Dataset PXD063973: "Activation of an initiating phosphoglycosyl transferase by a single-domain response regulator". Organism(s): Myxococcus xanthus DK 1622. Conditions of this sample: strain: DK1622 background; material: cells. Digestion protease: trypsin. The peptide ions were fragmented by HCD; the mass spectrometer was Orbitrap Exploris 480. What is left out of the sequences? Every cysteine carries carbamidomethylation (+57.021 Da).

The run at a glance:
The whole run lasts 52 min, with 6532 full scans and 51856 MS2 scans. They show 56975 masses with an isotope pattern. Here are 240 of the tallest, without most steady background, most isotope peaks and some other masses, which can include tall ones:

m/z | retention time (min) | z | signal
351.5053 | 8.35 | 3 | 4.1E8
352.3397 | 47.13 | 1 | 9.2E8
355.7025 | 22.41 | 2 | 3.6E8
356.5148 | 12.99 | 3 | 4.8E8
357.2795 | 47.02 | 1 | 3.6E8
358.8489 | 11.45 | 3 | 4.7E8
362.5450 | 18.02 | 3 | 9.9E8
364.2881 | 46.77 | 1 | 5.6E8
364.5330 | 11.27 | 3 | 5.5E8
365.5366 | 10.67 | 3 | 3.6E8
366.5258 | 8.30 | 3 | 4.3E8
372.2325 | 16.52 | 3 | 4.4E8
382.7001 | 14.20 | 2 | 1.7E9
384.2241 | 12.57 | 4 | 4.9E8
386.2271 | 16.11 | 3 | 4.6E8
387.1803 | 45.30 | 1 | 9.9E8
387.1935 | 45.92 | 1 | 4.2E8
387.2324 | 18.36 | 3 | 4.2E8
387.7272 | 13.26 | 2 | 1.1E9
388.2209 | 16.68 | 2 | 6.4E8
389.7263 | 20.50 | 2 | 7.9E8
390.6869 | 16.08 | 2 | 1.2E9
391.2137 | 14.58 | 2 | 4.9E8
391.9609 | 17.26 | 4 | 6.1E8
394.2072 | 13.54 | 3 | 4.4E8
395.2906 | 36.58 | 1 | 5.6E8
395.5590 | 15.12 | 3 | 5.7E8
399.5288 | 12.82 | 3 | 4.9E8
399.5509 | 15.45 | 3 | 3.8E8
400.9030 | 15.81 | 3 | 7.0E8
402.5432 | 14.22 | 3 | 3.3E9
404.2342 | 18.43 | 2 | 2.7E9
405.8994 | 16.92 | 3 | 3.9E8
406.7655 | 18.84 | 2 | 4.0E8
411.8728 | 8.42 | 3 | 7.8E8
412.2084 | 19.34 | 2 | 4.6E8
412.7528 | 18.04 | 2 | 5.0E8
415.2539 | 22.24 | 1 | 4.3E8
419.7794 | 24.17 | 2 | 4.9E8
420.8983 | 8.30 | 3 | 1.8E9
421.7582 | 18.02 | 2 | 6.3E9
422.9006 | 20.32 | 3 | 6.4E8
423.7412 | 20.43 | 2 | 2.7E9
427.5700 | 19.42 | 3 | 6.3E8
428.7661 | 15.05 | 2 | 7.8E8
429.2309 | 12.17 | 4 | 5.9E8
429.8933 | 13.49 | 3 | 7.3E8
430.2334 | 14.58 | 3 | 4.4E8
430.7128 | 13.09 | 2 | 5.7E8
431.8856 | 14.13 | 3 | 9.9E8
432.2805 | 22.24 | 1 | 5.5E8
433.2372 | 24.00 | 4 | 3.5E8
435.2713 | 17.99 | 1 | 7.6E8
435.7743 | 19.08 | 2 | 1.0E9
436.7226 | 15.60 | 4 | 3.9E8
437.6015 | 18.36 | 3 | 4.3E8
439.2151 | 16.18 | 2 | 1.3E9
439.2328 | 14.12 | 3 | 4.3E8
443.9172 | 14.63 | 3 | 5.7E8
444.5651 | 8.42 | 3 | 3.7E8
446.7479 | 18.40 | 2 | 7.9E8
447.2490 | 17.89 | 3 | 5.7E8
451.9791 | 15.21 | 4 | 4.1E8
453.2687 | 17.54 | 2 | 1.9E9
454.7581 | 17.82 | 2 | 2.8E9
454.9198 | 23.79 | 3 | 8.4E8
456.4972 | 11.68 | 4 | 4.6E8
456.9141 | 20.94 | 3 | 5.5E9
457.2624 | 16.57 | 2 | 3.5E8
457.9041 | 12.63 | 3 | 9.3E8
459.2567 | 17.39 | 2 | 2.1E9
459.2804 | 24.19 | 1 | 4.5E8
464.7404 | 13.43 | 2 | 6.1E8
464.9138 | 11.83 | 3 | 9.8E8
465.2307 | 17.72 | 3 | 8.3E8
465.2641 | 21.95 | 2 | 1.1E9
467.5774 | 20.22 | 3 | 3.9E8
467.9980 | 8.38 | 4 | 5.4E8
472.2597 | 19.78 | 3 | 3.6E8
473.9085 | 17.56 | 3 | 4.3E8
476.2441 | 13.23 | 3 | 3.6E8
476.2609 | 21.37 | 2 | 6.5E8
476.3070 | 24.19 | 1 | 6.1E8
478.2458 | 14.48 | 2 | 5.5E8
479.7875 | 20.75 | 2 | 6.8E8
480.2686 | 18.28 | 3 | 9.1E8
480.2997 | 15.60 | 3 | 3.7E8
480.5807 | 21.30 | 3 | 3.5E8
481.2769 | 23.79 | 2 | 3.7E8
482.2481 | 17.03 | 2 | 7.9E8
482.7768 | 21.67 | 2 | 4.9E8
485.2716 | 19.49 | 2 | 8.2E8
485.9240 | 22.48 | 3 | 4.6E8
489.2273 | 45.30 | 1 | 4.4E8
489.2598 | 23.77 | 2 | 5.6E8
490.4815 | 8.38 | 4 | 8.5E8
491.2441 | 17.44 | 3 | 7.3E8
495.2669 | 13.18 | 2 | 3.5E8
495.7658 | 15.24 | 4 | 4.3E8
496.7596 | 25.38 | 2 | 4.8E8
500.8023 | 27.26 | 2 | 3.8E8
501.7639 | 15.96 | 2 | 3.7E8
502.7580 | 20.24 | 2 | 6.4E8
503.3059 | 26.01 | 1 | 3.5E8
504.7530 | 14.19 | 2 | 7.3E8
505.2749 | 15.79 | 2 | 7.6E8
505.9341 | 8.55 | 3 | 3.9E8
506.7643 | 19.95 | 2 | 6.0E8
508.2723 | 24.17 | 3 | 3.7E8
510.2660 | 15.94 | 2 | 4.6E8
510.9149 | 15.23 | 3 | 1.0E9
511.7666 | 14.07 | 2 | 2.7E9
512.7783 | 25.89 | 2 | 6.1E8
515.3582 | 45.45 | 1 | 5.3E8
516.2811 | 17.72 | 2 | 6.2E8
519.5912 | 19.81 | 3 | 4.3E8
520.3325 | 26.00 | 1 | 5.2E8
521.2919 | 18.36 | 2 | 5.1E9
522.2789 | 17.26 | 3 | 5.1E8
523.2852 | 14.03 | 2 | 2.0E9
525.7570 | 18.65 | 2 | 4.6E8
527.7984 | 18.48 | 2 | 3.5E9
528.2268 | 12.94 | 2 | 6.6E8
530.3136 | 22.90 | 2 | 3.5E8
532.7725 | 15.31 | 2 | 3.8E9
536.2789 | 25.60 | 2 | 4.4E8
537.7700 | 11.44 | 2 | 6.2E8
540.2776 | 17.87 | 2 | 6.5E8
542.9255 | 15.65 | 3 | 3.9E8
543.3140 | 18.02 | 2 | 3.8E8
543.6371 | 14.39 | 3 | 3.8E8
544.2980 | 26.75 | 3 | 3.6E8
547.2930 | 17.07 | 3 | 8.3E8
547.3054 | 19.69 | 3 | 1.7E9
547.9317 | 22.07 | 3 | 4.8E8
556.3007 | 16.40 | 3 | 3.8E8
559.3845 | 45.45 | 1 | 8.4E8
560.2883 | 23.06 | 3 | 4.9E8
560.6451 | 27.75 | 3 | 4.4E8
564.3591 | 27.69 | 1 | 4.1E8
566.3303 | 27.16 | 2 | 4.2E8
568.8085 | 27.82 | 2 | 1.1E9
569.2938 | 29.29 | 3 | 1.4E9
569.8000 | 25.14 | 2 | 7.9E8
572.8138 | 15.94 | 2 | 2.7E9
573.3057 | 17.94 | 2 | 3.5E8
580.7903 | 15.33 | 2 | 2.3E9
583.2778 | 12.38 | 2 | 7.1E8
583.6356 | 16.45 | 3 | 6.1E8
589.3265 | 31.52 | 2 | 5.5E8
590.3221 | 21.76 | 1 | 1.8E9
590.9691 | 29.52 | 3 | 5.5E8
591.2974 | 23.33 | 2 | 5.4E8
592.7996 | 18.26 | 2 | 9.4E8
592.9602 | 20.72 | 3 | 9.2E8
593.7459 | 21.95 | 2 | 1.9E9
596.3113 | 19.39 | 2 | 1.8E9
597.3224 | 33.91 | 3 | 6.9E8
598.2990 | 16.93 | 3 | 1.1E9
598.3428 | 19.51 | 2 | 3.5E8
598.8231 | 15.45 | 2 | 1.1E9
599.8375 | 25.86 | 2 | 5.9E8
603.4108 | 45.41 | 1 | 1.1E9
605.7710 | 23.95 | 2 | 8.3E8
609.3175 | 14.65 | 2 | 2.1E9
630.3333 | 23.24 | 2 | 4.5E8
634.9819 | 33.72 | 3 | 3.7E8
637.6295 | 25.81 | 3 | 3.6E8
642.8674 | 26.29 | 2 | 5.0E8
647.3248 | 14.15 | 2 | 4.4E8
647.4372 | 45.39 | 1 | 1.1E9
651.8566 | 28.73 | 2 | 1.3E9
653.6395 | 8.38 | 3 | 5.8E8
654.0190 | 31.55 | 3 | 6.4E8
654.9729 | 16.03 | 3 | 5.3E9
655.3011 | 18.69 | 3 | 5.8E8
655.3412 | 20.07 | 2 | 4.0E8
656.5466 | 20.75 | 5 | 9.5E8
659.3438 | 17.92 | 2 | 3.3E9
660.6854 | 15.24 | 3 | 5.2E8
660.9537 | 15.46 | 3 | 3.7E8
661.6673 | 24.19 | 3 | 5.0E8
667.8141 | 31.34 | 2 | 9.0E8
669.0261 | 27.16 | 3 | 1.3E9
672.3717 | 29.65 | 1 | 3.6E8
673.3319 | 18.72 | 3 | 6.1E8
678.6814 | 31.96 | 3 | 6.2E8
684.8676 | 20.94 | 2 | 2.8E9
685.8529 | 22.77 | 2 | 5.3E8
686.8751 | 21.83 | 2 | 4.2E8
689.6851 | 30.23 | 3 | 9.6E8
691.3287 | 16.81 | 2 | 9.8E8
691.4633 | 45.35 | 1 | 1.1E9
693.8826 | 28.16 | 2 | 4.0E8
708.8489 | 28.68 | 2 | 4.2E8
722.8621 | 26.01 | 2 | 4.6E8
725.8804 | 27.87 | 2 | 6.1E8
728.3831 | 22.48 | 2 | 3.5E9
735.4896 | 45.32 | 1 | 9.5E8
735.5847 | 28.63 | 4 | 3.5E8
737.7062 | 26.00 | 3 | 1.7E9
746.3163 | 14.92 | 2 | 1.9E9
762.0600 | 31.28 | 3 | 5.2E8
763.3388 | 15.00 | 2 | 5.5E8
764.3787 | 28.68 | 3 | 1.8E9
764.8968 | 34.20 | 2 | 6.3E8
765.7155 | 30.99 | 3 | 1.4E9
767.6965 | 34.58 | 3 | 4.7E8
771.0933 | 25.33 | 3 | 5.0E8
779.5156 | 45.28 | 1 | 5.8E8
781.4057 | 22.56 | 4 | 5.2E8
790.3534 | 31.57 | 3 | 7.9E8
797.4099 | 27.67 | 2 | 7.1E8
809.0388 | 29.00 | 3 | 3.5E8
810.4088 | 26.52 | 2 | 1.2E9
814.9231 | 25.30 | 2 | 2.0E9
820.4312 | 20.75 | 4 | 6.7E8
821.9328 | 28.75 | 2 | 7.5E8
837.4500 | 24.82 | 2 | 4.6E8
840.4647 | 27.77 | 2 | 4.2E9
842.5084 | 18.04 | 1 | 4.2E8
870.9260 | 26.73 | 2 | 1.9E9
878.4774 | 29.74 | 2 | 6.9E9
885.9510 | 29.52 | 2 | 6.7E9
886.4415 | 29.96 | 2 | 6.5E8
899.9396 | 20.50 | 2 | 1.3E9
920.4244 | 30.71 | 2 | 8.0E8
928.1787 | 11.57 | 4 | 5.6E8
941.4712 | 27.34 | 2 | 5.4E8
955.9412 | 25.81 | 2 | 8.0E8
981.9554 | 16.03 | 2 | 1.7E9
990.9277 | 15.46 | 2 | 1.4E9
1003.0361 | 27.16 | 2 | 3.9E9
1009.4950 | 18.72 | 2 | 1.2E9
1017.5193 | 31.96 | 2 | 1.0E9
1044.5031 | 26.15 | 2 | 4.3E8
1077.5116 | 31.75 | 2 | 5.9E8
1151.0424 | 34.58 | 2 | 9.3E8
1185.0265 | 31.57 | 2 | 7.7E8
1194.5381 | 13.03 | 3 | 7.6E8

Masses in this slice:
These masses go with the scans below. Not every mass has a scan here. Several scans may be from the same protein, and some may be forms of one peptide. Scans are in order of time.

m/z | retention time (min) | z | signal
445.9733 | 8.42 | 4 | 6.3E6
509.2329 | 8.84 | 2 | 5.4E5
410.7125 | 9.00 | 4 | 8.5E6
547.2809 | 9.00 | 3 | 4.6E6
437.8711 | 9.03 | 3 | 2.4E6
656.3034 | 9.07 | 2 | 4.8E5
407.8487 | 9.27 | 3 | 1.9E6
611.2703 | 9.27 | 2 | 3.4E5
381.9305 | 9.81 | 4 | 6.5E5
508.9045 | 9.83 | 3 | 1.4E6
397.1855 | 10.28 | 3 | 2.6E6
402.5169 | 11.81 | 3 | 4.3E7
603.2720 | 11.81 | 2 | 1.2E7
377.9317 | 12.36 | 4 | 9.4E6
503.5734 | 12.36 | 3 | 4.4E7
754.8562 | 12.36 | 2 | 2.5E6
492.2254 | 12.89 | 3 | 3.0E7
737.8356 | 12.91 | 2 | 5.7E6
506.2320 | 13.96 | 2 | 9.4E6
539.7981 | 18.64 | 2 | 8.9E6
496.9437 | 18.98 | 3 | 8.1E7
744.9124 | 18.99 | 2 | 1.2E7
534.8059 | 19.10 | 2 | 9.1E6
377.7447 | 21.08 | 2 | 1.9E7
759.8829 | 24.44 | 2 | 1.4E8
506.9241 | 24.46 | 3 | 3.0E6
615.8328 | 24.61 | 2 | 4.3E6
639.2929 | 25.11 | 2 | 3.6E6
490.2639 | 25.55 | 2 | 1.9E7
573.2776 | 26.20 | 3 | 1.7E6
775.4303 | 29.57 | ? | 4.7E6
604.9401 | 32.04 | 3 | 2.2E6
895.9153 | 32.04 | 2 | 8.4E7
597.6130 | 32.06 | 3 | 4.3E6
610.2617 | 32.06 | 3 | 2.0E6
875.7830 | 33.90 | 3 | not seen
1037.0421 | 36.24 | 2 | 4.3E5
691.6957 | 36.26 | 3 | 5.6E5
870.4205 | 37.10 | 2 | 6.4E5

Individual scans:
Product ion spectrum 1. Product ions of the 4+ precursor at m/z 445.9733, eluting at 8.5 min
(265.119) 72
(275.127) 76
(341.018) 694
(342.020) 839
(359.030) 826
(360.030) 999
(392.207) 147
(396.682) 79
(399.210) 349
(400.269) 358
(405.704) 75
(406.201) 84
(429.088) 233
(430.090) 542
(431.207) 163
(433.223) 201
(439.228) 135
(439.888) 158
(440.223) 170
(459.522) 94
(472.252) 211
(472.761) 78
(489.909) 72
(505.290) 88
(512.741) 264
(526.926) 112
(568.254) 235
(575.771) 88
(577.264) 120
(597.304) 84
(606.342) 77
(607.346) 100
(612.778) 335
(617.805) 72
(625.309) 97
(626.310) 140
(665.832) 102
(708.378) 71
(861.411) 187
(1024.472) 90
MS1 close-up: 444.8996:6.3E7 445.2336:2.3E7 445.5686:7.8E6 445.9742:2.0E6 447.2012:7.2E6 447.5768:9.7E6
Sequences that fit:
1) AIEHHSYPATDEVRR | 0.85
2) something unlisted | 0.15
Assignments: 433.223 (b4-H2O+), 472.252 (y8++), 489.909 (y12+++), 597.304 (y10++), 665.832 (y11++)

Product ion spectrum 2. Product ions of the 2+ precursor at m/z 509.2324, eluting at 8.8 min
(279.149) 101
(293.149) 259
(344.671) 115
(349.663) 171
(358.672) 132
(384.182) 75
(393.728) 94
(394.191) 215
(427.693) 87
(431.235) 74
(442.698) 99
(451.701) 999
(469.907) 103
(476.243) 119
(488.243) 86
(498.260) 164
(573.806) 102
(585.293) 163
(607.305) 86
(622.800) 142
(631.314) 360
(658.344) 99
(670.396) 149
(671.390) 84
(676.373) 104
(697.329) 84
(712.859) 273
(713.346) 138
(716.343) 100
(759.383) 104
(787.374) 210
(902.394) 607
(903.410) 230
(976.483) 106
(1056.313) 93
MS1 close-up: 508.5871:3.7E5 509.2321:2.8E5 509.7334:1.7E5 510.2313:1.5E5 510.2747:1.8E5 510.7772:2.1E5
Sequences that fit:
1) FRGHSMADP | 0.95
Assignments: 293.149 (b5++), 349.663 (b6-H2O++), 358.672 (b6++), 394.191 (b7++), 442.698 (b8-H2O++), 451.701 (b8++), 498.260 (b4+), 585.293 (b5+), 716.343 (b6+), 787.374 (b7+), 902.394 (b8+)

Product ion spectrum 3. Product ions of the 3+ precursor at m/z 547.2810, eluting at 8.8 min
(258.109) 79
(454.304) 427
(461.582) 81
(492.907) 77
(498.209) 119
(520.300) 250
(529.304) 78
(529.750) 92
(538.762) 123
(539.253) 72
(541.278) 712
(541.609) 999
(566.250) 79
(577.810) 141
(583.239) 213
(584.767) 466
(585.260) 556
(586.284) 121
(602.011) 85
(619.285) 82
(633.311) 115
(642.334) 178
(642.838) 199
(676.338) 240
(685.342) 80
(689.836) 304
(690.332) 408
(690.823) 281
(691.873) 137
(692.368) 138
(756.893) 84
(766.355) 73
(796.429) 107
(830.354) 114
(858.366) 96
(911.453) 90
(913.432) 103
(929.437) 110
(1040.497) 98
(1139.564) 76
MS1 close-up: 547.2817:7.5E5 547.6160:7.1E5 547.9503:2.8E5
Sequences that fit:
1) QEVEDERKGDPIPK | 0.90
Assignments: 258.109 (b2+), 454.304 (y4+), 461.582 (y12+++), 520.300 (y9++), 541.278 (prec-H2O+++), 541.609 (prec-NH3+++), 577.810 (y10++), 583.239 (b5-H2O+), 584.767 (b10-H2O++), 585.260 (b10-NH3++), 642.334 (y11++), 642.838 (y11++ 13C), 689.836 (b12-H2O++), 690.332 (b12-NH3++), 691.873 (y12++)

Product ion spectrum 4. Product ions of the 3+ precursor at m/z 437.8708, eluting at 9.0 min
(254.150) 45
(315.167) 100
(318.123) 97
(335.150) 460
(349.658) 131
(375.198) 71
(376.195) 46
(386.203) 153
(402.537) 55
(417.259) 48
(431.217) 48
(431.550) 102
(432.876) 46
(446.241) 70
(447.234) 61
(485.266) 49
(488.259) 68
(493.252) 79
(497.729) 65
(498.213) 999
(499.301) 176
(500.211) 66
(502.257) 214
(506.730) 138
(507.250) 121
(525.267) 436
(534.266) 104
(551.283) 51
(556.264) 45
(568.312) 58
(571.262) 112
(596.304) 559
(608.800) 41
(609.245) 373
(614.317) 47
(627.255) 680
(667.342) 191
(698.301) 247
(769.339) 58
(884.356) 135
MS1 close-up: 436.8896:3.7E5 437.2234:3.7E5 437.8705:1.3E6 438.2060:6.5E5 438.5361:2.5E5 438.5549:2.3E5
Sequences that fit:
1) EAVKDAAEYCR | 0.99
Assignments: 315.167 (int KDA), 318.123 (y2-NH3+), 335.150 (y2+), 386.203 (int KDAA), 497.729 (y8-H2O++), 498.213 (y3+), 506.730 (y8++), 525.267 (b5-H2O+), 556.264 (y9++), 596.304 (b6-H2O+), 609.245 (y4-H2O+), 614.317 (b6+), 627.255 (y4+), 667.342 (b7-H2O+), 884.356 (y7+)

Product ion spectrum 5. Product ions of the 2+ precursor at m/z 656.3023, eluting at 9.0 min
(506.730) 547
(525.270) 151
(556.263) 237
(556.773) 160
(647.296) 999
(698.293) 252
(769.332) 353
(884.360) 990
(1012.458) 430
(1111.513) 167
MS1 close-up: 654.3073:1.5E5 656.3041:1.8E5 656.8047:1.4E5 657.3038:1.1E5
The same neutral mass as scan 4, in a different charge state and at about the same time. Shared peaks include that scan's y7+, y8++ and y9++.
Sequences that fit:
1) EAVKDAAEYCR | 0.99
Assignments: 506.730 (y8++), 525.270 (b5-H2O+), 556.263 (y9++), 647.296 (prec-H2O++), 698.293 (y5+), 769.332 (y6+), 884.360 (y7+), 1012.458 (y8+), 1111.513 (y9+)

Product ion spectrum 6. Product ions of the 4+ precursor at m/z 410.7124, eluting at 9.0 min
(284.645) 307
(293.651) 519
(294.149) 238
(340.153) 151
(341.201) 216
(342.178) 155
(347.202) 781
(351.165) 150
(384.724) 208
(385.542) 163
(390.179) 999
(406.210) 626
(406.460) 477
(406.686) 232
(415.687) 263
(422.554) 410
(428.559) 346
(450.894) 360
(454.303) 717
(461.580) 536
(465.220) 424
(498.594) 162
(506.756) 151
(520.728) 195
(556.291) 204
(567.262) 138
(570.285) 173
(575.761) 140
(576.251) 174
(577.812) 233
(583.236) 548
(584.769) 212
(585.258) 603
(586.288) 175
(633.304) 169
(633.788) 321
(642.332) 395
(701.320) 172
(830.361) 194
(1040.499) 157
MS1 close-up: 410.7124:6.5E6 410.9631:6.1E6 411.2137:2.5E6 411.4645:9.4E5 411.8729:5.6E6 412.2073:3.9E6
The same neutral mass as scan 3, in a different charge state and at about the same time. The peaks in common include scan 3's y4+, y10++, y11++ and y12+++.
Sequences that fit:
1) QEVEDERKGDPIPK | 0.90
Assignments: 340.153 (b3-NH3+), 347.202 (y9+++), 385.542 (y10+++), 406.210 (prec-H2O++++), 406.460 (prec-NH3++++), 428.559 (y11+++), 454.303 (y4+), 461.580 (y12+++), 577.812 (y10++), 583.236 (b5-H2O+), 584.769 (b10-H2O++), 585.258 (b10-NH3++), 633.788 (b11-NH3++), 642.332 (y11++)

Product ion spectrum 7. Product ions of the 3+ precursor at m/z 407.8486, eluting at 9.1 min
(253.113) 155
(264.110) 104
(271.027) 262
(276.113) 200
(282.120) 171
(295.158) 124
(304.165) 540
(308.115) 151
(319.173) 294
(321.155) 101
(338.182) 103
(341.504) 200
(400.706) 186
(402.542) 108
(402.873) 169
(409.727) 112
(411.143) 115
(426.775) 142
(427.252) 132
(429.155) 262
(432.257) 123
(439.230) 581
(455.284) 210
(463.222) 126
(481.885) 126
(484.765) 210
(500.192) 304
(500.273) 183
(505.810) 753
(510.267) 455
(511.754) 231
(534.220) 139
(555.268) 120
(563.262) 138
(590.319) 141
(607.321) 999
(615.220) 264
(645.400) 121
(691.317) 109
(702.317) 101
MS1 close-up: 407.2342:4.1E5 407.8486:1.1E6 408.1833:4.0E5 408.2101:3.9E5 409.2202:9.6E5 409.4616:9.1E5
Sequences that fit:
1) GHSM(+15.99)ADPATYR | 0.99
Assignments: 264.110 (b3-H2O+), 282.120 (b3+), 295.158 (y5-H2O++), 304.165 (y5++), 308.115 (b6++), 321.155 (y2-NH3+), 338.182 (y2+), 411.143 (b4-H2O+), 429.155 (b4+), 439.230 (y3+), 500.192 (b5+), 510.267 (y4+), 607.321 (y5+), 615.220 (b6+)

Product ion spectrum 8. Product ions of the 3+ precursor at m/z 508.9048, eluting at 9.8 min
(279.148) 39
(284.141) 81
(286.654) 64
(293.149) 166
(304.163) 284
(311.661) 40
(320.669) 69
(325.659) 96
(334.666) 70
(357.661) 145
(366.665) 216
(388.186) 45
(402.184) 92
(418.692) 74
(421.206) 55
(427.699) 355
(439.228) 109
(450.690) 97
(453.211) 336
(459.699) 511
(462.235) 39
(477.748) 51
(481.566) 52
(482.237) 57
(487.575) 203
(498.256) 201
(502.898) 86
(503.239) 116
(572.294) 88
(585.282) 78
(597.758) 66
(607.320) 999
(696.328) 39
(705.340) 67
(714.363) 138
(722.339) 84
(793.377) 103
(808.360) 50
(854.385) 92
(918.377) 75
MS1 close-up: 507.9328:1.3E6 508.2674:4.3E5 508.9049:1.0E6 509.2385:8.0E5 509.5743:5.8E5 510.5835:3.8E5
Relative to scan 7, this peptide measures about 303.17 Da heavier. The peaks in common include scan 7's y3+, y5+ and y5++. Moved by the same mass, divided by the ion's charge: scan 7's b3+ to 585.282 (b5+ here), b6+ to 918.377 (b8+ here), b6++ to 459.699 (b8++ here).
Sequences that fit:
1) FRGHSM(+15.99)ADPATYR | 0.99
Assignments: 284.141 (b5-H2O++), 293.149 (b5++), 304.163 (y5++), 357.661 (b6-H2O++), 366.665 (b6++), 388.186 (y7-H2O++), 402.184 (b7++), 439.228 (y3+), 450.690 (b8-H2O++), 459.699 (b8++), 487.575 (prec-CH4SO+++), 498.256 (b4+), 502.898 (prec-H2O+++), 503.239 (prec-NH3+++), 585.282 (b5+), 607.320 (y5+), 722.339 (y6+), 793.377 (y7+), 854.385 (b8-CH4SO+), 918.377 (b8+)

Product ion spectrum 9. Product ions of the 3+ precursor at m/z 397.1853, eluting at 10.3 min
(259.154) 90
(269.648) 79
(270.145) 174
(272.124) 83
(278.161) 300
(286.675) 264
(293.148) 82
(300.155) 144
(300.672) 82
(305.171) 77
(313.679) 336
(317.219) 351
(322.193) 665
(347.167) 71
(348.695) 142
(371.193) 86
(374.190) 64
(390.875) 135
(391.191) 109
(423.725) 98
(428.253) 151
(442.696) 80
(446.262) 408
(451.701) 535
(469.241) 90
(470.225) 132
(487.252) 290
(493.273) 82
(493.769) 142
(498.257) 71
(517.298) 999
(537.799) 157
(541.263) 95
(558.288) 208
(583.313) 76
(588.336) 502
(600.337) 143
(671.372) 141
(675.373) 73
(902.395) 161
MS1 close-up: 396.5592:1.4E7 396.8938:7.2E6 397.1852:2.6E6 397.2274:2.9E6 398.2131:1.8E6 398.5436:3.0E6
Relative to scan 2, this peptide measures about 172.08 Da heavier. Shared peaks include scan 2's b4+, b5++, b8+ and b8++.
Sequences that fit:
1) FRGHSMADPAT | 0.65
2) something unlisted | 0.35
Assignments: 270.145 (y3-H2O+), 293.148 (b5++), 442.696 (b8-H2O++), 451.701 (b8++), 498.257 (b4+), 902.395 (b8+)

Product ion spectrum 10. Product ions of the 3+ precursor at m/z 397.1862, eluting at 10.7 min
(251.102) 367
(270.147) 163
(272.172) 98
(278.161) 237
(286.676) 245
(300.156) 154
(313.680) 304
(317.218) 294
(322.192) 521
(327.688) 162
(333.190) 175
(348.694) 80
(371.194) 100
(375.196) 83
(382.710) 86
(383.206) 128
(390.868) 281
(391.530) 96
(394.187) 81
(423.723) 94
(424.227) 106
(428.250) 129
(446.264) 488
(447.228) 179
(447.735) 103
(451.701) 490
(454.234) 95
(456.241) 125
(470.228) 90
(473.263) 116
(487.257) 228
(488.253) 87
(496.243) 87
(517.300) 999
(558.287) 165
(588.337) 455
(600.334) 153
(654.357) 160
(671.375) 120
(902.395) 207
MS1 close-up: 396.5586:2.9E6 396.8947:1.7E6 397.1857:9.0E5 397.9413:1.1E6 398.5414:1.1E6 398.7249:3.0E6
Sequences that fit:
1) FRGHSMADPAT | 0.45
2) something unlisted | 0.55
Assignments: 270.147 (y3-H2O+), 394.187 (b7++), 451.701 (b8++), 902.395 (b8+)

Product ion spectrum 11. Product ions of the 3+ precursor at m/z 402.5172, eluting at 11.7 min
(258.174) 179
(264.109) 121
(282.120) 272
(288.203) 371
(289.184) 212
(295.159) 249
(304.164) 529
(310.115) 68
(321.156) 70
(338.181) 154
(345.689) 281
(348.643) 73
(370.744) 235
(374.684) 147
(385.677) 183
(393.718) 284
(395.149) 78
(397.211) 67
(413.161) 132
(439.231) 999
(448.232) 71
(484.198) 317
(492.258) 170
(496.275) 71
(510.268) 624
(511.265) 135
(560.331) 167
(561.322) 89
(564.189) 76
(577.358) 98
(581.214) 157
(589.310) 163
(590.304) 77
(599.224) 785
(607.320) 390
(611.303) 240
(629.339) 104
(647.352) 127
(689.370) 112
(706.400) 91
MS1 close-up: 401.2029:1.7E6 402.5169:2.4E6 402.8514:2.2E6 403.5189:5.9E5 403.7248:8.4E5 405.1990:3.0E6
Against scan 7, this peptide measures about 15.99 Da lighter. Shared peaks include that scan's b3+, y2+, y3+, y4+, y5+ and y5++. Moved by the same mass: scan 7's b4+ to 413.161, b5+ to 484.198, b6+ to 599.224.
Sequences that fit:
1) GHSMADPATYR | 0.99
Assignments: 264.109 (b3-H2O+), 282.120 (b3+), 295.159 (y5-H2O++), 304.164 (y5++), 321.156 (y2-NH3+), 338.181 (y2+), 348.643 (b7++), 395.149 (b4-H2O+), 413.161 (b4+), 439.231 (y3+), 484.198 (b5+), 492.258 (y4-H2O+), 510.268 (y4+), 581.214 (b6-H2O+), 589.310 (y5-H2O+), 599.224 (b6+), 607.320 (y5+)

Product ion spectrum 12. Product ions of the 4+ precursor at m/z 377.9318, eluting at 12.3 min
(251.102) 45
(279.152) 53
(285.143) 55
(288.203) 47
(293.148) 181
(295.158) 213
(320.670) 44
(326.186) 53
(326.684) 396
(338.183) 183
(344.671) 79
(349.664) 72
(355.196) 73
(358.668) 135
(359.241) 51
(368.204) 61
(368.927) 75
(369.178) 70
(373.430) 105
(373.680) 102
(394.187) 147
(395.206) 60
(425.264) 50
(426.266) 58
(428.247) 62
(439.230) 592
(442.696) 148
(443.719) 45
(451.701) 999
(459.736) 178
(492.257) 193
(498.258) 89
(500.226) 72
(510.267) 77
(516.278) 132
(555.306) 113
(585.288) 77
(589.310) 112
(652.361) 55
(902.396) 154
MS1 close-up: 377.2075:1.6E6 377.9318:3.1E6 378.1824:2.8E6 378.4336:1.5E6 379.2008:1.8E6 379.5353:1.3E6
Relative to scan 8, the neutral mass is about 15.99 Da lighter. The peaks in common include scan 8's b4+, b5+, b5++ and y3+. Moved by the same mass, divided by the ion's charge: scan 8's b6++ to 358.668, b7++ to 394.187, b8+ to 902.396, b8++ to 451.701.
Sequences that fit:
1) FRGHSMADPATYR | 0.99
Assignments: 293.148 (b5++), 295.158 (y5-H2O++), 338.183 (y2+), 349.664 (b6-H2O++), 358.668 (b6++), 373.430 (prec-H2O++++), 373.680 (prec-H2O++++ 13C), 394.187 (b7++), 439.230 (y3+), 442.696 (b8-H2O++), 451.701 (b8++), 492.257 (y4-H2O+), 498.258 (b4+), 500.226 (b9++), 510.267 (y4+), 585.288 (b5+), 589.310 (y5-H2O+), 902.396 (b8+)

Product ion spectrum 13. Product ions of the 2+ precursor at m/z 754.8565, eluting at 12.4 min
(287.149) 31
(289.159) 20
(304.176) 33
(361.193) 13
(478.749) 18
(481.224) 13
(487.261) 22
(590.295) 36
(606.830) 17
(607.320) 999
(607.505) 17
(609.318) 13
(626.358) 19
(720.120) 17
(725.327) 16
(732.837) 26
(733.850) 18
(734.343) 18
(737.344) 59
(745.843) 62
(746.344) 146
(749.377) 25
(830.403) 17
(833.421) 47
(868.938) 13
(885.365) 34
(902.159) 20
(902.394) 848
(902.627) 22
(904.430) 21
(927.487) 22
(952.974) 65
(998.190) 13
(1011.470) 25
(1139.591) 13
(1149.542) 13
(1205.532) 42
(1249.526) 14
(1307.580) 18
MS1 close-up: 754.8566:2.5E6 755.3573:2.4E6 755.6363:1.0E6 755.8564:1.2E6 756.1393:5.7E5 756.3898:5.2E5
Sequences that fit:
1) FRGHSMADPATYR | 0.90
Assignments: 287.149 (b2-NH3+), 304.176 (b2+), 361.193 (b3+), 481.224 (b4-NH3+), 590.295 (y5-NH3+), 607.320 (y5+), 745.843 (prec-H2O++), 746.344 (prec-NH3++), 885.365 (b8-NH3+), 902.394 (b8+), 1011.470 (y9+), 1205.532 (y11+)

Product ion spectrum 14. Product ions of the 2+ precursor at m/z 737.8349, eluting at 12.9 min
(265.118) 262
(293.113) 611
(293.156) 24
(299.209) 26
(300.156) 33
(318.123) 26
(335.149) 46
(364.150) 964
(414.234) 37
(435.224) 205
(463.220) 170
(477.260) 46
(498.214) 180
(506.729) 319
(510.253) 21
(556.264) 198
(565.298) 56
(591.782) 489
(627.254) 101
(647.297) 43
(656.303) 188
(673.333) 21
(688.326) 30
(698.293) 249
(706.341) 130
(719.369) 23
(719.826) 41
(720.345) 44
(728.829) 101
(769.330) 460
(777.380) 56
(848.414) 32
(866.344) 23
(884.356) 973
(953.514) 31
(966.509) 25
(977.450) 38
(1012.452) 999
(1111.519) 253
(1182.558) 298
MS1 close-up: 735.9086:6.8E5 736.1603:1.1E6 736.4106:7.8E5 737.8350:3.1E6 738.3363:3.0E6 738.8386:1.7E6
Compared with scan 4, the neutral mass is about 163.06 Da heavier. The peaks in common include that scan's y2+, y3+, y4+, y7+, y8++ and y9++. Shifted by that mass: scan 4's b6+ to 777.380 (b7+ here).
Sequences that fit:
1) YEAVKDAAEYCR | 0.99
Assignments: 265.118 (a2+), 293.113 (b2+), 299.209 (int AVK), 300.156 (int EAV), 318.123 (y2-NH3+), 335.149 (y2+), 364.150 (b3+), 414.234 (int AVKD), 435.224 (a4+), 463.220 (b4+), 498.214 (y3+), 506.729 (y8++), 556.264 (y9++), 591.782 (y10++), 627.254 (y4+), 647.297 (y11-H2O++), 656.303 (y11++), 688.326 (b6-H2O+), 698.293 (y5+), 706.341 (b6+), 728.829 (prec-H2O++), 769.330 (y6+), 777.380 (b7+), 848.414 (b8+), 866.344 (y7-H2O+), 884.356 (y7+), 977.450 (b9+), 1012.452 (y8+), 1111.519 (y9+), 1182.558 (y10+)

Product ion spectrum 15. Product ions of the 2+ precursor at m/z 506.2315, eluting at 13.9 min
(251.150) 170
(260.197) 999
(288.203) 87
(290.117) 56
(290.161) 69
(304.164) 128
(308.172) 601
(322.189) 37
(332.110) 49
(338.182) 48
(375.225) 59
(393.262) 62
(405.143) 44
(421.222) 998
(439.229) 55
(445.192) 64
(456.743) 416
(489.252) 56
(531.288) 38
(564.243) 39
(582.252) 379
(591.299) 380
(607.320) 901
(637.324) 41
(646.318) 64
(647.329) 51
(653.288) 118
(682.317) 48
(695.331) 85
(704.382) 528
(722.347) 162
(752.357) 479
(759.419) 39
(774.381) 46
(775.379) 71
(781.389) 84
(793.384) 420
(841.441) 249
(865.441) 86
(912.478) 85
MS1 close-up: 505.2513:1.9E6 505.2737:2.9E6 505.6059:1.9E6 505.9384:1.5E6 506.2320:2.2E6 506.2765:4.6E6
Against scan 11, the neutral mass is about 194.08 Da lighter. Recurring here: that scan's y2+, y3+, y5+ and y5++. Shifted by that mass: scan 11's b5+ to 290.117 (b3+ here), b6+ to 405.143 (b4+ here).
Sequences that fit:
1) SMADPATYR | 0.99
Assignments: 290.117 (b3+), 304.164 (y5++), 338.182 (y2+), 405.143 (b4+), 421.222 (y3-H2O+), 439.229 (y3+), 607.320 (y5+), 722.347 (y6+), 775.379 (y7-H2O+), 793.384 (y7+)

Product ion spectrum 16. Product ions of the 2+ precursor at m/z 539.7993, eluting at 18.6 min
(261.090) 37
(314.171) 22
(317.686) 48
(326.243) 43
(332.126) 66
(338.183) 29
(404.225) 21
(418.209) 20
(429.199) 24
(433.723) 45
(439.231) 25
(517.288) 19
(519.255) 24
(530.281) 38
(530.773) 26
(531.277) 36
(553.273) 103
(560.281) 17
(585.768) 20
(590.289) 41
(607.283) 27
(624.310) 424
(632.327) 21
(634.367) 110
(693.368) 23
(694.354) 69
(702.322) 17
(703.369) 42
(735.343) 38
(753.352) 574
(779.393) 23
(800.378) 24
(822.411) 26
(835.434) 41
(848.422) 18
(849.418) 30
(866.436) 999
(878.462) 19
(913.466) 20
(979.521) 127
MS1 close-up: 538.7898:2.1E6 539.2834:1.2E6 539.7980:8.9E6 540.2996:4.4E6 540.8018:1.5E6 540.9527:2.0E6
Sequences that fit:
1) VLLEANTYR | 0.99
Assignments: 314.171 (int LEA), 326.243 (b3+), 338.183 (y2+), 433.723 (y7++), 439.231 (y3+), 553.273 (y4+), 607.283 (y5-NH3+), 624.310 (y5+), 735.343 (y6-H2O+), 753.352 (y6+), 848.422 (y7-H2O+), 849.418 (y7-NH3+), 866.436 (y7+), 979.521 (y8+)

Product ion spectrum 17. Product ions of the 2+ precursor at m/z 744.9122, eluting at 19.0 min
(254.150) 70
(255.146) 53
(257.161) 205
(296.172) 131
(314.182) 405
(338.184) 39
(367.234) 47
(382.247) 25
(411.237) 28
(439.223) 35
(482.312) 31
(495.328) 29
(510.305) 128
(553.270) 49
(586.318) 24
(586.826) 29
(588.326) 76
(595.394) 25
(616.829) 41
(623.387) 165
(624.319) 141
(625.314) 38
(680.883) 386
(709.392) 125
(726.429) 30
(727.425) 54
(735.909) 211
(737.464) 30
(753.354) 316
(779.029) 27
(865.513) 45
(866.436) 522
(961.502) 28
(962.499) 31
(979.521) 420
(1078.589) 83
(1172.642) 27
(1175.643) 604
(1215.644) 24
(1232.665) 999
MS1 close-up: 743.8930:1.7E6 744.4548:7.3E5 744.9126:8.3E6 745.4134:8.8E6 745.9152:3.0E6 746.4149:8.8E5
Relative to scan 16, the neutral mass is about 410.23 Da heavier. Recurring here: that scan's y2+, y4+, y6+, y7+ and y8+.
Sequences that fit:
1) AGKGPVLLEANTYR | 0.99
Assignments: 254.150 (int GPV), 257.161 (b3+), 296.172 (b4-H2O+), 314.182 (b4+), 338.184 (y2+), 367.234 (int GPVL), 382.247 (int KGPV), 411.237 (b5+), 482.312 (a6+), 510.305 (b6+), 553.270 (y4+), 588.326 (y10++), 595.394 (a7+), 616.829 (y11++), 623.387 (b7+), 680.883 (y12++), 709.392 (y13++), 735.909 (prec-H2O++), 753.354 (y6+), 865.513 (b9+), 866.436 (y7+), 961.502 (y8-H2O+), 962.499 (y8-NH3+), 979.521 (y8+), 1078.589 (y9+), 1175.643 (y10+), 1215.644 (y11-NH3+), 1232.665 (y11+)

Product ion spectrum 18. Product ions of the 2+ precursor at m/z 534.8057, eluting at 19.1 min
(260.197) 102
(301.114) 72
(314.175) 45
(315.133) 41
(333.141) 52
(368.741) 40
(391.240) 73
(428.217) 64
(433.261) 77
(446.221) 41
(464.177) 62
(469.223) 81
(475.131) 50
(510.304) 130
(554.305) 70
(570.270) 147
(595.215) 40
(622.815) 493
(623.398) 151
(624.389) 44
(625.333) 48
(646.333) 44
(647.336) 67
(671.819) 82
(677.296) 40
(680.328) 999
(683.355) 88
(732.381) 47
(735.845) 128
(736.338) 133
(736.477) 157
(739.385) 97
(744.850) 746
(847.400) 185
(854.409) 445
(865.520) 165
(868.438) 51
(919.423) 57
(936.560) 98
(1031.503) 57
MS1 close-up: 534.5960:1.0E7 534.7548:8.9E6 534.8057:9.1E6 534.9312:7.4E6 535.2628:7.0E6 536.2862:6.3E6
Compared with scan 17, this peptide measures about 420.21 Da lighter. Recurring here: that scan's b6+, b7+ and b9+. Moved by the same mass: that scan's y6+ to 333.141 (y3+ here), y7+ to 446.221 (y4+ here).
Sequences that fit:
1) AGKGPVLLEAN | 0.99
Assignments: 315.133 (y3-H2O+), 333.141 (y3+), 368.741 (b8++), 428.217 (y4-H2O+), 433.261 (b9++), 446.221 (y4+), 510.304 (b6+), 623.398 (b7+), 736.477 (b8+), 865.520 (b9+), 936.560 (b10+)

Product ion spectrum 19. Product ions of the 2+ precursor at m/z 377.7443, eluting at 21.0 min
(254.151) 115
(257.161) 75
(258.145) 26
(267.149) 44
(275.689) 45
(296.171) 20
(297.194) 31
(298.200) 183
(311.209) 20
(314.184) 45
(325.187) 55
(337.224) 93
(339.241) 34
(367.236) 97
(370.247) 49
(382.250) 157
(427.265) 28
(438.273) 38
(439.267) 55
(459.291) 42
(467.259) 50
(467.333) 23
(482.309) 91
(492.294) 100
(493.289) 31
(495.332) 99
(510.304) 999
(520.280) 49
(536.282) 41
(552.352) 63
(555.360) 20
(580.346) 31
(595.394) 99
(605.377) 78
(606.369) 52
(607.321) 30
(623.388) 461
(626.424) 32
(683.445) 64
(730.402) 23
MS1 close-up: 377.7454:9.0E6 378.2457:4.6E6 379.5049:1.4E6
Relative to scan 17, the neutral mass is about 734.34 Da lighter. The peaks in common include scan 17's b3+, b4+, b6+ and b7+.
Sequences that fit:
1) AGKGPVLL | 0.99
Assignments: 254.151 (int GPV), 257.161 (b3+), 296.171 (b4-H2O+), 314.184 (b4+), 367.236 (int GPVL), 482.309 (a6+), 492.294 (b6-H2O+), 510.304 (b6+), 595.394 (a7+), 605.377 (b7-H2O+), 623.388 (b7+), 626.424 (y6+), 683.445 (y7+)

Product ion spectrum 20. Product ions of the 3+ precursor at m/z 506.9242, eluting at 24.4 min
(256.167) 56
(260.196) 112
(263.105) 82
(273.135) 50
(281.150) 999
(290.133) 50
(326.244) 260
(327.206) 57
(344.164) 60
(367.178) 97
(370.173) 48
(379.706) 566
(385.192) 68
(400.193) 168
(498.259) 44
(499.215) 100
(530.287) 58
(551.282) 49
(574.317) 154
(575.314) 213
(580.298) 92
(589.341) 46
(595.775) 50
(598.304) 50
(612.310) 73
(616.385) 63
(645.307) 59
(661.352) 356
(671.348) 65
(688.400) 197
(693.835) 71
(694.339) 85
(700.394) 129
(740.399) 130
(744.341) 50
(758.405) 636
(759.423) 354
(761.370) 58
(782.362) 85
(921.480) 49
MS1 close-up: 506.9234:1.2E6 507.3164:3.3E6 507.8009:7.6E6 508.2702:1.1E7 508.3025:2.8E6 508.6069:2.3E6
Sequences that fit:
1) VNWPTYPSGQELK | 0.99
Assignments: 260.196 (y2+), 370.173 (int PSGQ), 379.706 (y7++), 400.193 (b3+), 499.215 (int PSGQE), 551.282 (y10-H2O++), 574.317 (y5+), 580.298 (b5-H2O+), 598.304 (b5+), 661.352 (y6+), 740.399 (y7-H2O+), 744.341 (b6-NH3+), 758.405 (y7+), 761.370 (b6+), 921.480 (y8+)

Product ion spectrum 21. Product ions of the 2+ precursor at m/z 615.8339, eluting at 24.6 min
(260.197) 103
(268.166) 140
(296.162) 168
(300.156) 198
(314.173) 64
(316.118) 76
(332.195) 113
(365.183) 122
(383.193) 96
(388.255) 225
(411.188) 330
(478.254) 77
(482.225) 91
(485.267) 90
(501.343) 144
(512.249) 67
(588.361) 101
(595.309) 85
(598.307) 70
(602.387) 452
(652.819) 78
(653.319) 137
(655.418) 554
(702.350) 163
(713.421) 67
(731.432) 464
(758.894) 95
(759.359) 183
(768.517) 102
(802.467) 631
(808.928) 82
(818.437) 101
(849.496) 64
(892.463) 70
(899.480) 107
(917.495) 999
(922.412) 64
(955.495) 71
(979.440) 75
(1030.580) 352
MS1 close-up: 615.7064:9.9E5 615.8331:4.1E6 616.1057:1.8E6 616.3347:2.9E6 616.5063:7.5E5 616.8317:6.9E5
Sequences that fit:
1) EALDAETLGALK | 0.99
Assignments: 260.197 (y2+), 296.162 (b3-H2O+), 300.156 (int ALD), 314.173 (b3+), 388.255 (y4+), 411.188 (b4-H2O+), 482.225 (b5-H2O+), 501.343 (y5+), 602.387 (y6+), 713.421 (y7-H2O+), 731.432 (y7+), 802.467 (y8+), 899.480 (y9-H2O+), 917.495 (y9+), 1030.580 (y10+)

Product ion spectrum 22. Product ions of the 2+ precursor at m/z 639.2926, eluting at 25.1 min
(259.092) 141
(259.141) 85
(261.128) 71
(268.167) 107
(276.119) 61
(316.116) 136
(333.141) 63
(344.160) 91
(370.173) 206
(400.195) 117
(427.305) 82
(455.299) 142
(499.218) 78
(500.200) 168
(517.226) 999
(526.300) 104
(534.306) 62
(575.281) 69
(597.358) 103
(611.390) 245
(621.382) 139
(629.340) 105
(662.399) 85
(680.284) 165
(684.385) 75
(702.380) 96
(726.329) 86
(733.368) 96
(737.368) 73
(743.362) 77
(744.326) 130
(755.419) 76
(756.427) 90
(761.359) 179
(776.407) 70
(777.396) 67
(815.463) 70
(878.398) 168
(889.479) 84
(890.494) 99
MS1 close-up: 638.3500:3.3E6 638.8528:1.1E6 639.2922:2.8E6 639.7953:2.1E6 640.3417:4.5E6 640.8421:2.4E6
Against scan 20, this peptide measures about 241.18 Da lighter. Shared peaks include scan 20's b3+ and b6+. Moved by the same mass: that scan's y5+ to 333.141 (y3+ here), y7+ to 517.226 (y5+ here), y8+ to 680.284 (y6+ here).
Sequences that fit:
1) VNWPTYPSGQE | 0.99
Assignments: 259.092 (y2-NH3+), 276.119 (y2+), 316.116 (y3-NH3+), 333.141 (y3+), 370.173 (int PSGQ), 400.195 (b3+), 499.218 (y5-H2O+), 500.200 (y5-NH3+), 517.226 (y5+), 680.284 (y6+), 733.368 (a6+), 743.362 (b6-H2O+), 744.326 (b6-NH3+), 761.359 (b6+), 878.398 (y8+)

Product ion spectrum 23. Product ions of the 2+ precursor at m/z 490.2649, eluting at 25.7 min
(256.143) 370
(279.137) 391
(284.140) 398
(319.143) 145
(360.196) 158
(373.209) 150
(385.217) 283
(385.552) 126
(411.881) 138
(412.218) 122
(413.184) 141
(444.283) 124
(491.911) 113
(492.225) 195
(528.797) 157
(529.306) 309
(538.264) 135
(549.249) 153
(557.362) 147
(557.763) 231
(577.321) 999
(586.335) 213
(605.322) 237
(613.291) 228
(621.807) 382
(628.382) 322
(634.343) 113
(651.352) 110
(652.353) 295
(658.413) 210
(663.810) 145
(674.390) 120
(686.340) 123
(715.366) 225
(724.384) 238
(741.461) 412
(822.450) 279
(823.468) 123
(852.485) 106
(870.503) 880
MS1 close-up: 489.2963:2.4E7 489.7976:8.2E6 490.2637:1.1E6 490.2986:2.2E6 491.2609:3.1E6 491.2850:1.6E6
Sequences that fit:
1) VQTLSEFR | 0.50
2) something unlisted | 0.50
Assignments: 529.306 (b5+), 538.264 (y4+), 651.352 (y5+)

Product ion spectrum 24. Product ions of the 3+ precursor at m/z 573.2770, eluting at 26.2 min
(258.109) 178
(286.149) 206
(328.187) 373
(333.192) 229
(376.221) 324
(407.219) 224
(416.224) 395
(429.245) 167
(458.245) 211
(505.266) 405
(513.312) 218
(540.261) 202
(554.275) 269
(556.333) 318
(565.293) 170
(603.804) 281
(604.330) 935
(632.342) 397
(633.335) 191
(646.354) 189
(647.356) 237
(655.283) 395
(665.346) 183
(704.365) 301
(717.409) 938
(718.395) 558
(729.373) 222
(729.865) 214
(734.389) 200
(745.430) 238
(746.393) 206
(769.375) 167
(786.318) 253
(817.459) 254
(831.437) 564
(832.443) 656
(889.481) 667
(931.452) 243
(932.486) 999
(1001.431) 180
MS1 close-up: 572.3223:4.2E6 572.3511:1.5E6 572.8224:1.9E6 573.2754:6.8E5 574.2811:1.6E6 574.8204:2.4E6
Sequences that fit:
1) DPHSFAMSQLVESAAK | 0.90
Assignments: 376.221 (y4+), 458.245 (y9-NH3++), 505.266 (y5+), 604.330 (y6+), 655.283 (b6+), 717.409 (y7+), 786.318 (b7+), 932.486 (y9+), 1001.431 (b9+)

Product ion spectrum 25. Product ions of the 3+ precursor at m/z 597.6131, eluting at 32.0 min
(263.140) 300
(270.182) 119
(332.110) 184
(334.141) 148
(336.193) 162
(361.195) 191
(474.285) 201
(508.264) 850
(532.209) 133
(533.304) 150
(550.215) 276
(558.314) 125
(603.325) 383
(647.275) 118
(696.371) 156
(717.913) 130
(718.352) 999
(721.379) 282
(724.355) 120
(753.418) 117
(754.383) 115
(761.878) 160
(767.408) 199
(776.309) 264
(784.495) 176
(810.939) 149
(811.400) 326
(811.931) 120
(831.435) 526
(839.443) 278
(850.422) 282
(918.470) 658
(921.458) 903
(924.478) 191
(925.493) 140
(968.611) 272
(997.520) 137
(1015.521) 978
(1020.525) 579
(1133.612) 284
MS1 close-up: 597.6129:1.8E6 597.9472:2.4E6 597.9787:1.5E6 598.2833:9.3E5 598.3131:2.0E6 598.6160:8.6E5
Sequences that fit:
1) FADESPEPSLDELWR | 0.99
Assignments: 332.110 (int DES), 334.141 (b3+), 361.195 (y2+), 474.285 (y3+), 508.264 (y8++), 532.209 (b5-H2O+), 550.215 (b5+), 603.325 (y4+), 718.352 (y5+), 776.309 (b7+), 831.435 (y6+), 918.470 (y7+), 997.520 (y8-H2O+), 1015.521 (y8+)
Probable co-eluting peptide: VAVNSGMLVAEYFHVR (3+, m/z 597.97): 270.182 (b3+), 558.314 (y4+), 721.379 (y5+), 850.422 (y6+), 921.458 (y7+), 1020.525 (y8+), 1133.612 (y9+)

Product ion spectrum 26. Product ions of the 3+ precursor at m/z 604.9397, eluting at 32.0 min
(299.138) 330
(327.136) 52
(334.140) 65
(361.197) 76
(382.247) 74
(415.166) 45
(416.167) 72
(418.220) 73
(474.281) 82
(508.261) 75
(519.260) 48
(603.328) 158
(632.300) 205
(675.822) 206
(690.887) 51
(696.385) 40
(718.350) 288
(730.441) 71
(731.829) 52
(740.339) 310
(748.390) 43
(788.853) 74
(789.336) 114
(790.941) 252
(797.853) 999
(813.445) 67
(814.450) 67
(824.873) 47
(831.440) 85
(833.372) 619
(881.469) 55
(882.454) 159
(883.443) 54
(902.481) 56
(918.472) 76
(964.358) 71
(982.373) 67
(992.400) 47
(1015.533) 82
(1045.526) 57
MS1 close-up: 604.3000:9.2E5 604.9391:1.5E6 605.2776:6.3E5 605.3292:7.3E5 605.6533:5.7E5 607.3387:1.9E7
Compared with scan 25, this peptide measures about 21.98 Da heavier. Shared peaks include that scan's y2+, y3+, y4+, y5+, y6+, y7+, y8+ and y8++.
Sequences that fit:
1) FADESPEPSLDELWR with a sodium ion in place of a proton (+21.982 Da) (unlocalised) | 0.90
Assignments: 334.140 (b3+), 361.197 (y2+), 474.281 (y3+), 508.261 (y8++), 603.328 (y4+), 632.300 (y10++), 675.822 (y11++), 718.350 (y5+), 731.829 (y12-NH3++), 740.339 (y12++), 788.853 (y13-H2O++), 789.336 (y13-NH3++), 797.853 (y13++), 824.873 (y14-NH3++), 831.440 (y6+), 833.372 (y14++), 918.472 (y7+), 964.358 (b9-H2O+), 982.373 (b9+), 1015.533 (y8+)

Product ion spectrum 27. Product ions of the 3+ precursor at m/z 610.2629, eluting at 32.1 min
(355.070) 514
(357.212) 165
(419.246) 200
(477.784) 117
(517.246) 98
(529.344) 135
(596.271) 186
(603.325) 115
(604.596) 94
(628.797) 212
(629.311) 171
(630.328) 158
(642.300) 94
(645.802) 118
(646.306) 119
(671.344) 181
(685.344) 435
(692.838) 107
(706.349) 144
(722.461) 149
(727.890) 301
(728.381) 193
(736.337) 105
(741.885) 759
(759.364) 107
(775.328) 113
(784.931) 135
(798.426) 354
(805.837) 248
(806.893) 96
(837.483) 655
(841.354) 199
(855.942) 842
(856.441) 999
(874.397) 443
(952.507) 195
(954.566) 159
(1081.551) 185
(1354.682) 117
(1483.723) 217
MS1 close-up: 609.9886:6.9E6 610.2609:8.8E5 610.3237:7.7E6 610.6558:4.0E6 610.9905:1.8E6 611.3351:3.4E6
Sequences that fit:
1) FADESPEPSLDELWR + a calcium ion in place of two protons (+37.947 Da) (site open) | 0.40
2) AFFFEGNFEDYEADK | 0.15
3) something unlisted | 0.45
The evidence is split between these peptides.
Assignments for the first candidate: 603.325 (y4+), 604.596 (prec-NH3+++), 805.837 (y13++), 841.354 (y14++)

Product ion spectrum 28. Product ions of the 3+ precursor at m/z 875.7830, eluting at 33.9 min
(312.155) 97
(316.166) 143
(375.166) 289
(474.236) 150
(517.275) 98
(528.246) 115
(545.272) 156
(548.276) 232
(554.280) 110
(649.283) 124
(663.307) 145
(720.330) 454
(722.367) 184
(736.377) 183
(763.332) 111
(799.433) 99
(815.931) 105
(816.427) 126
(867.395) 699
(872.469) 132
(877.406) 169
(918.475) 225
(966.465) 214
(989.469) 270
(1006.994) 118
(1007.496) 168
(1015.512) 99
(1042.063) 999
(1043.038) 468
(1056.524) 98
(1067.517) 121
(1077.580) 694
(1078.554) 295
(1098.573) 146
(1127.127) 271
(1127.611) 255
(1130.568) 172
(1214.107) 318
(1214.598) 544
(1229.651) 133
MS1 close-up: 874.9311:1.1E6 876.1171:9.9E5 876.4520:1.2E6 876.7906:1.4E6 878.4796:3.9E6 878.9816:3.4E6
Sequences that fit:
1) VVPAFVGQALKGEDFTVFGDGSQTR | 0.90
Assignments: 316.166 (int PAF), 474.236 (y4-NH3+), 548.276 (y5+), 663.307 (y6+), 720.330 (y7+), 867.395 (y8+), 966.465 (y9+), 1006.994 (y19++), 1007.496 (y19++ 13C), 1056.524 (y20++), 1067.517 (y10+), 1214.107 (y23++), 1214.598 (y11+)

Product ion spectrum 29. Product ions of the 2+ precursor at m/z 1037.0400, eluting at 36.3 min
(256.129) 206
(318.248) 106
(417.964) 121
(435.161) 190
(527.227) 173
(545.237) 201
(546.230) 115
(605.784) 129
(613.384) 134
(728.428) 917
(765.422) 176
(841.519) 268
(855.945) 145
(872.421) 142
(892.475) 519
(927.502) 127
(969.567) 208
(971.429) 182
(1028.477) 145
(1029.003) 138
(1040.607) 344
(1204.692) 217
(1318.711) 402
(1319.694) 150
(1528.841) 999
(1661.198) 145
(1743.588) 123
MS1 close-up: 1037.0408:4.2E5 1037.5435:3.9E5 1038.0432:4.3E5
Sequences that fit:
1) MASPASPIDYAQLPLETLR | 0.90
Assignments: 256.129 (int ASP), 527.227 (b6-H2O+), 545.237 (b6+), 728.428 (y6+), 841.519 (y7+), 892.475 (y16++), 927.502 (y17-NH3++), 969.567 (y8+), 1040.607 (y9+), 1318.711 (y11+), 1528.841 (y13+)

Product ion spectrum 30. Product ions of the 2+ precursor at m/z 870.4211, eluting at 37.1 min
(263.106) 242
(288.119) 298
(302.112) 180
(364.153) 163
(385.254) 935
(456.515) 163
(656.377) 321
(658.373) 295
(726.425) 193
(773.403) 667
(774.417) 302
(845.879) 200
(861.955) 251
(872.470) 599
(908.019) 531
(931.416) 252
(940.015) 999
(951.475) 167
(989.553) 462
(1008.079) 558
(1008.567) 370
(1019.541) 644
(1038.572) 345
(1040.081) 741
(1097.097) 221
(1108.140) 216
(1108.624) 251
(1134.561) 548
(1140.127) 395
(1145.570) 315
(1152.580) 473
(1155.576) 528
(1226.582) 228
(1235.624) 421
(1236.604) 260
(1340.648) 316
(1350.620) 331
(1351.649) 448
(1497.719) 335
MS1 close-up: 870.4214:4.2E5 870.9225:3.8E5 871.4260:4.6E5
Sequences that fit:
1) ELFDTDFVDCIPLR | 0.99
Assignments: 364.153 (int FDT), 385.254 (y3+), 658.373 (y5+), 773.403 (y6+), 872.470 (y7+), 1019.541 (y8+), 1134.561 (y9+), 1235.624 (y10+), 1350.620 (y11+), 1497.719 (y12+)

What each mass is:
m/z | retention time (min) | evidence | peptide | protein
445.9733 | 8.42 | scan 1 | AIEHHSYPATDEVRR | Uncharacterized protein (Q1D4G7)
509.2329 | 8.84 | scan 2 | FRGHSMADP | pdhA
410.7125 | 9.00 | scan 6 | QEVEDERKGDPIPK | pdhA
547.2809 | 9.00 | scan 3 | QEVEDERKGDPIPK | pdhA
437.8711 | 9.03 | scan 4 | EAVKDAAEYCR | pdhA
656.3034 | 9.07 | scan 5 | EAVKDAAEYCR | pdhA
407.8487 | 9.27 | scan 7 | GHSM(+15.99)ADPATYR | pdhA
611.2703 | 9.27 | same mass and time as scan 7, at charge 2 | GHSM(+15.99)ADPATYR | pdhA
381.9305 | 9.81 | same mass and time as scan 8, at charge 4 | FRGHSM(+15.99)ADPATYR | pdhA
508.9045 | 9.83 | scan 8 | FRGHSM(+15.99)ADPATYR | pdhA
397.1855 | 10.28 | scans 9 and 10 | FRGHSMADPAT (uncertain) | pdhA, if the peptide is right
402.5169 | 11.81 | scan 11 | GHSMADPATYR | pdhA
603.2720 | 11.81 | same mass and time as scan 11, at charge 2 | GHSMADPATYR | pdhA
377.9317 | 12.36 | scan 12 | FRGHSMADPATYR | pdhA
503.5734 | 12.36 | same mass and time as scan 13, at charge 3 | FRGHSMADPATYR | pdhA
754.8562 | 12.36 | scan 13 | FRGHSMADPATYR | pdhA
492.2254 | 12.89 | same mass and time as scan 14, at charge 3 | YEAVKDAAEYCR | pdhA
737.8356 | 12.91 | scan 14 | YEAVKDAAEYCR | pdhA
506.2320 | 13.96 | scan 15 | SMADPATYR | pdhA
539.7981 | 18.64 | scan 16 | VLLEANTYR | pdhA
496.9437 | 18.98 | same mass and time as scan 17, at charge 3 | AGKGPVLLEANTYR | pdhA
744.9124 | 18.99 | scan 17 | AGKGPVLLEANTYR | pdhA
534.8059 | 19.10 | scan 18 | AGKGPVLLEAN | pdhA
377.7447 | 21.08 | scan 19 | AGKGPVLL | pdhA
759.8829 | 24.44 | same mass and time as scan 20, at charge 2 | VNWPTYPSGQELK | pdhA
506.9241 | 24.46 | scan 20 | VNWPTYPSGQELK | pdhA
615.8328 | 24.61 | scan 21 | EALDAETLGALK | Uncharacterized protein (Q1D4G7)
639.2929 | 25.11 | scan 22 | VNWPTYPSGQE | pdhA
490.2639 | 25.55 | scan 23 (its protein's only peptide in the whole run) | VQTLSEFR (uncertain) | Cell envelope protein (Q1CZA0), if the peptide is right (rests on one peptide)
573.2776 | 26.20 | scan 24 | DPHSFAMSQLVESAAK | Uncharacterized protein (Q1D4G7)
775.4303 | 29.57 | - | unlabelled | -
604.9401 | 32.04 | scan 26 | FADESPEPSLDELWR, carrying a sodium ion in place of a proton (+21.982 Da) at an undetermined site | pdhA
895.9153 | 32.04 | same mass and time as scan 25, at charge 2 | FADESPEPSLDELWR | pdhA
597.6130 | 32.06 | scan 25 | FADESPEPSLDELWR | pdhA
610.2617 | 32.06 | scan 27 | FADESPEPSLDELWR and a calcium ion in place of two protons (+37.947 Da), position not fixed by the fragments (only a guess) | pdhA, if the peptide is right
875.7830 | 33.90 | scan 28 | VVPAFVGQALKGEDFTVFGDGSQTR | NAD-dependent epimerase/dehydratase family protein (Q1D6M3)
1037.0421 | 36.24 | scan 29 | MASPASPIDYAQLPLETLR | NAD-dependent epimerase/dehydratase family protein (Q1D6M3)
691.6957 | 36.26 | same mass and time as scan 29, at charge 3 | MASPASPIDYAQLPLETLR | NAD-dependent epimerase/dehydratase family protein (Q1D6M3)
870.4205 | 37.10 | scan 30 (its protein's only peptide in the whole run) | ELFDTDFVDCIPLR | ATPase, histidine kinase-, DNA gyrase B-, and HSP90-like domain protein (Q1DCH3) (rests on one peptide)

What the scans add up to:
- Scans 1, 21 and 24: 3 peptides of Uncharacterized protein (MXAN_4281, Q1D4G7). These scans cover residues 78-92, 257-272 and 340-351 of its 467 residues.
- Scans 2, 3, 4, 5, 6, 7, 8, 11, 12, 13, 14, 15, 16, 17, 18, 19, 20, 22, 25 and 26: 14 peptides of Pyruvate dehydrogenase E1 component subunit alpha (pdhA, Q1D8Y8). These scans cover residues 232-270, 273-286, 319-333 and 355-367 of its 389 residues. Scans 9, 10 and 27 may belong here too.
- Scans 28 and 29: 2 peptides of NAD-dependent epimerase/dehydratase family protein (MXAN_3506, Q1D6M3). These scans cover residues 77-95 and 191-215 of its 319 residues.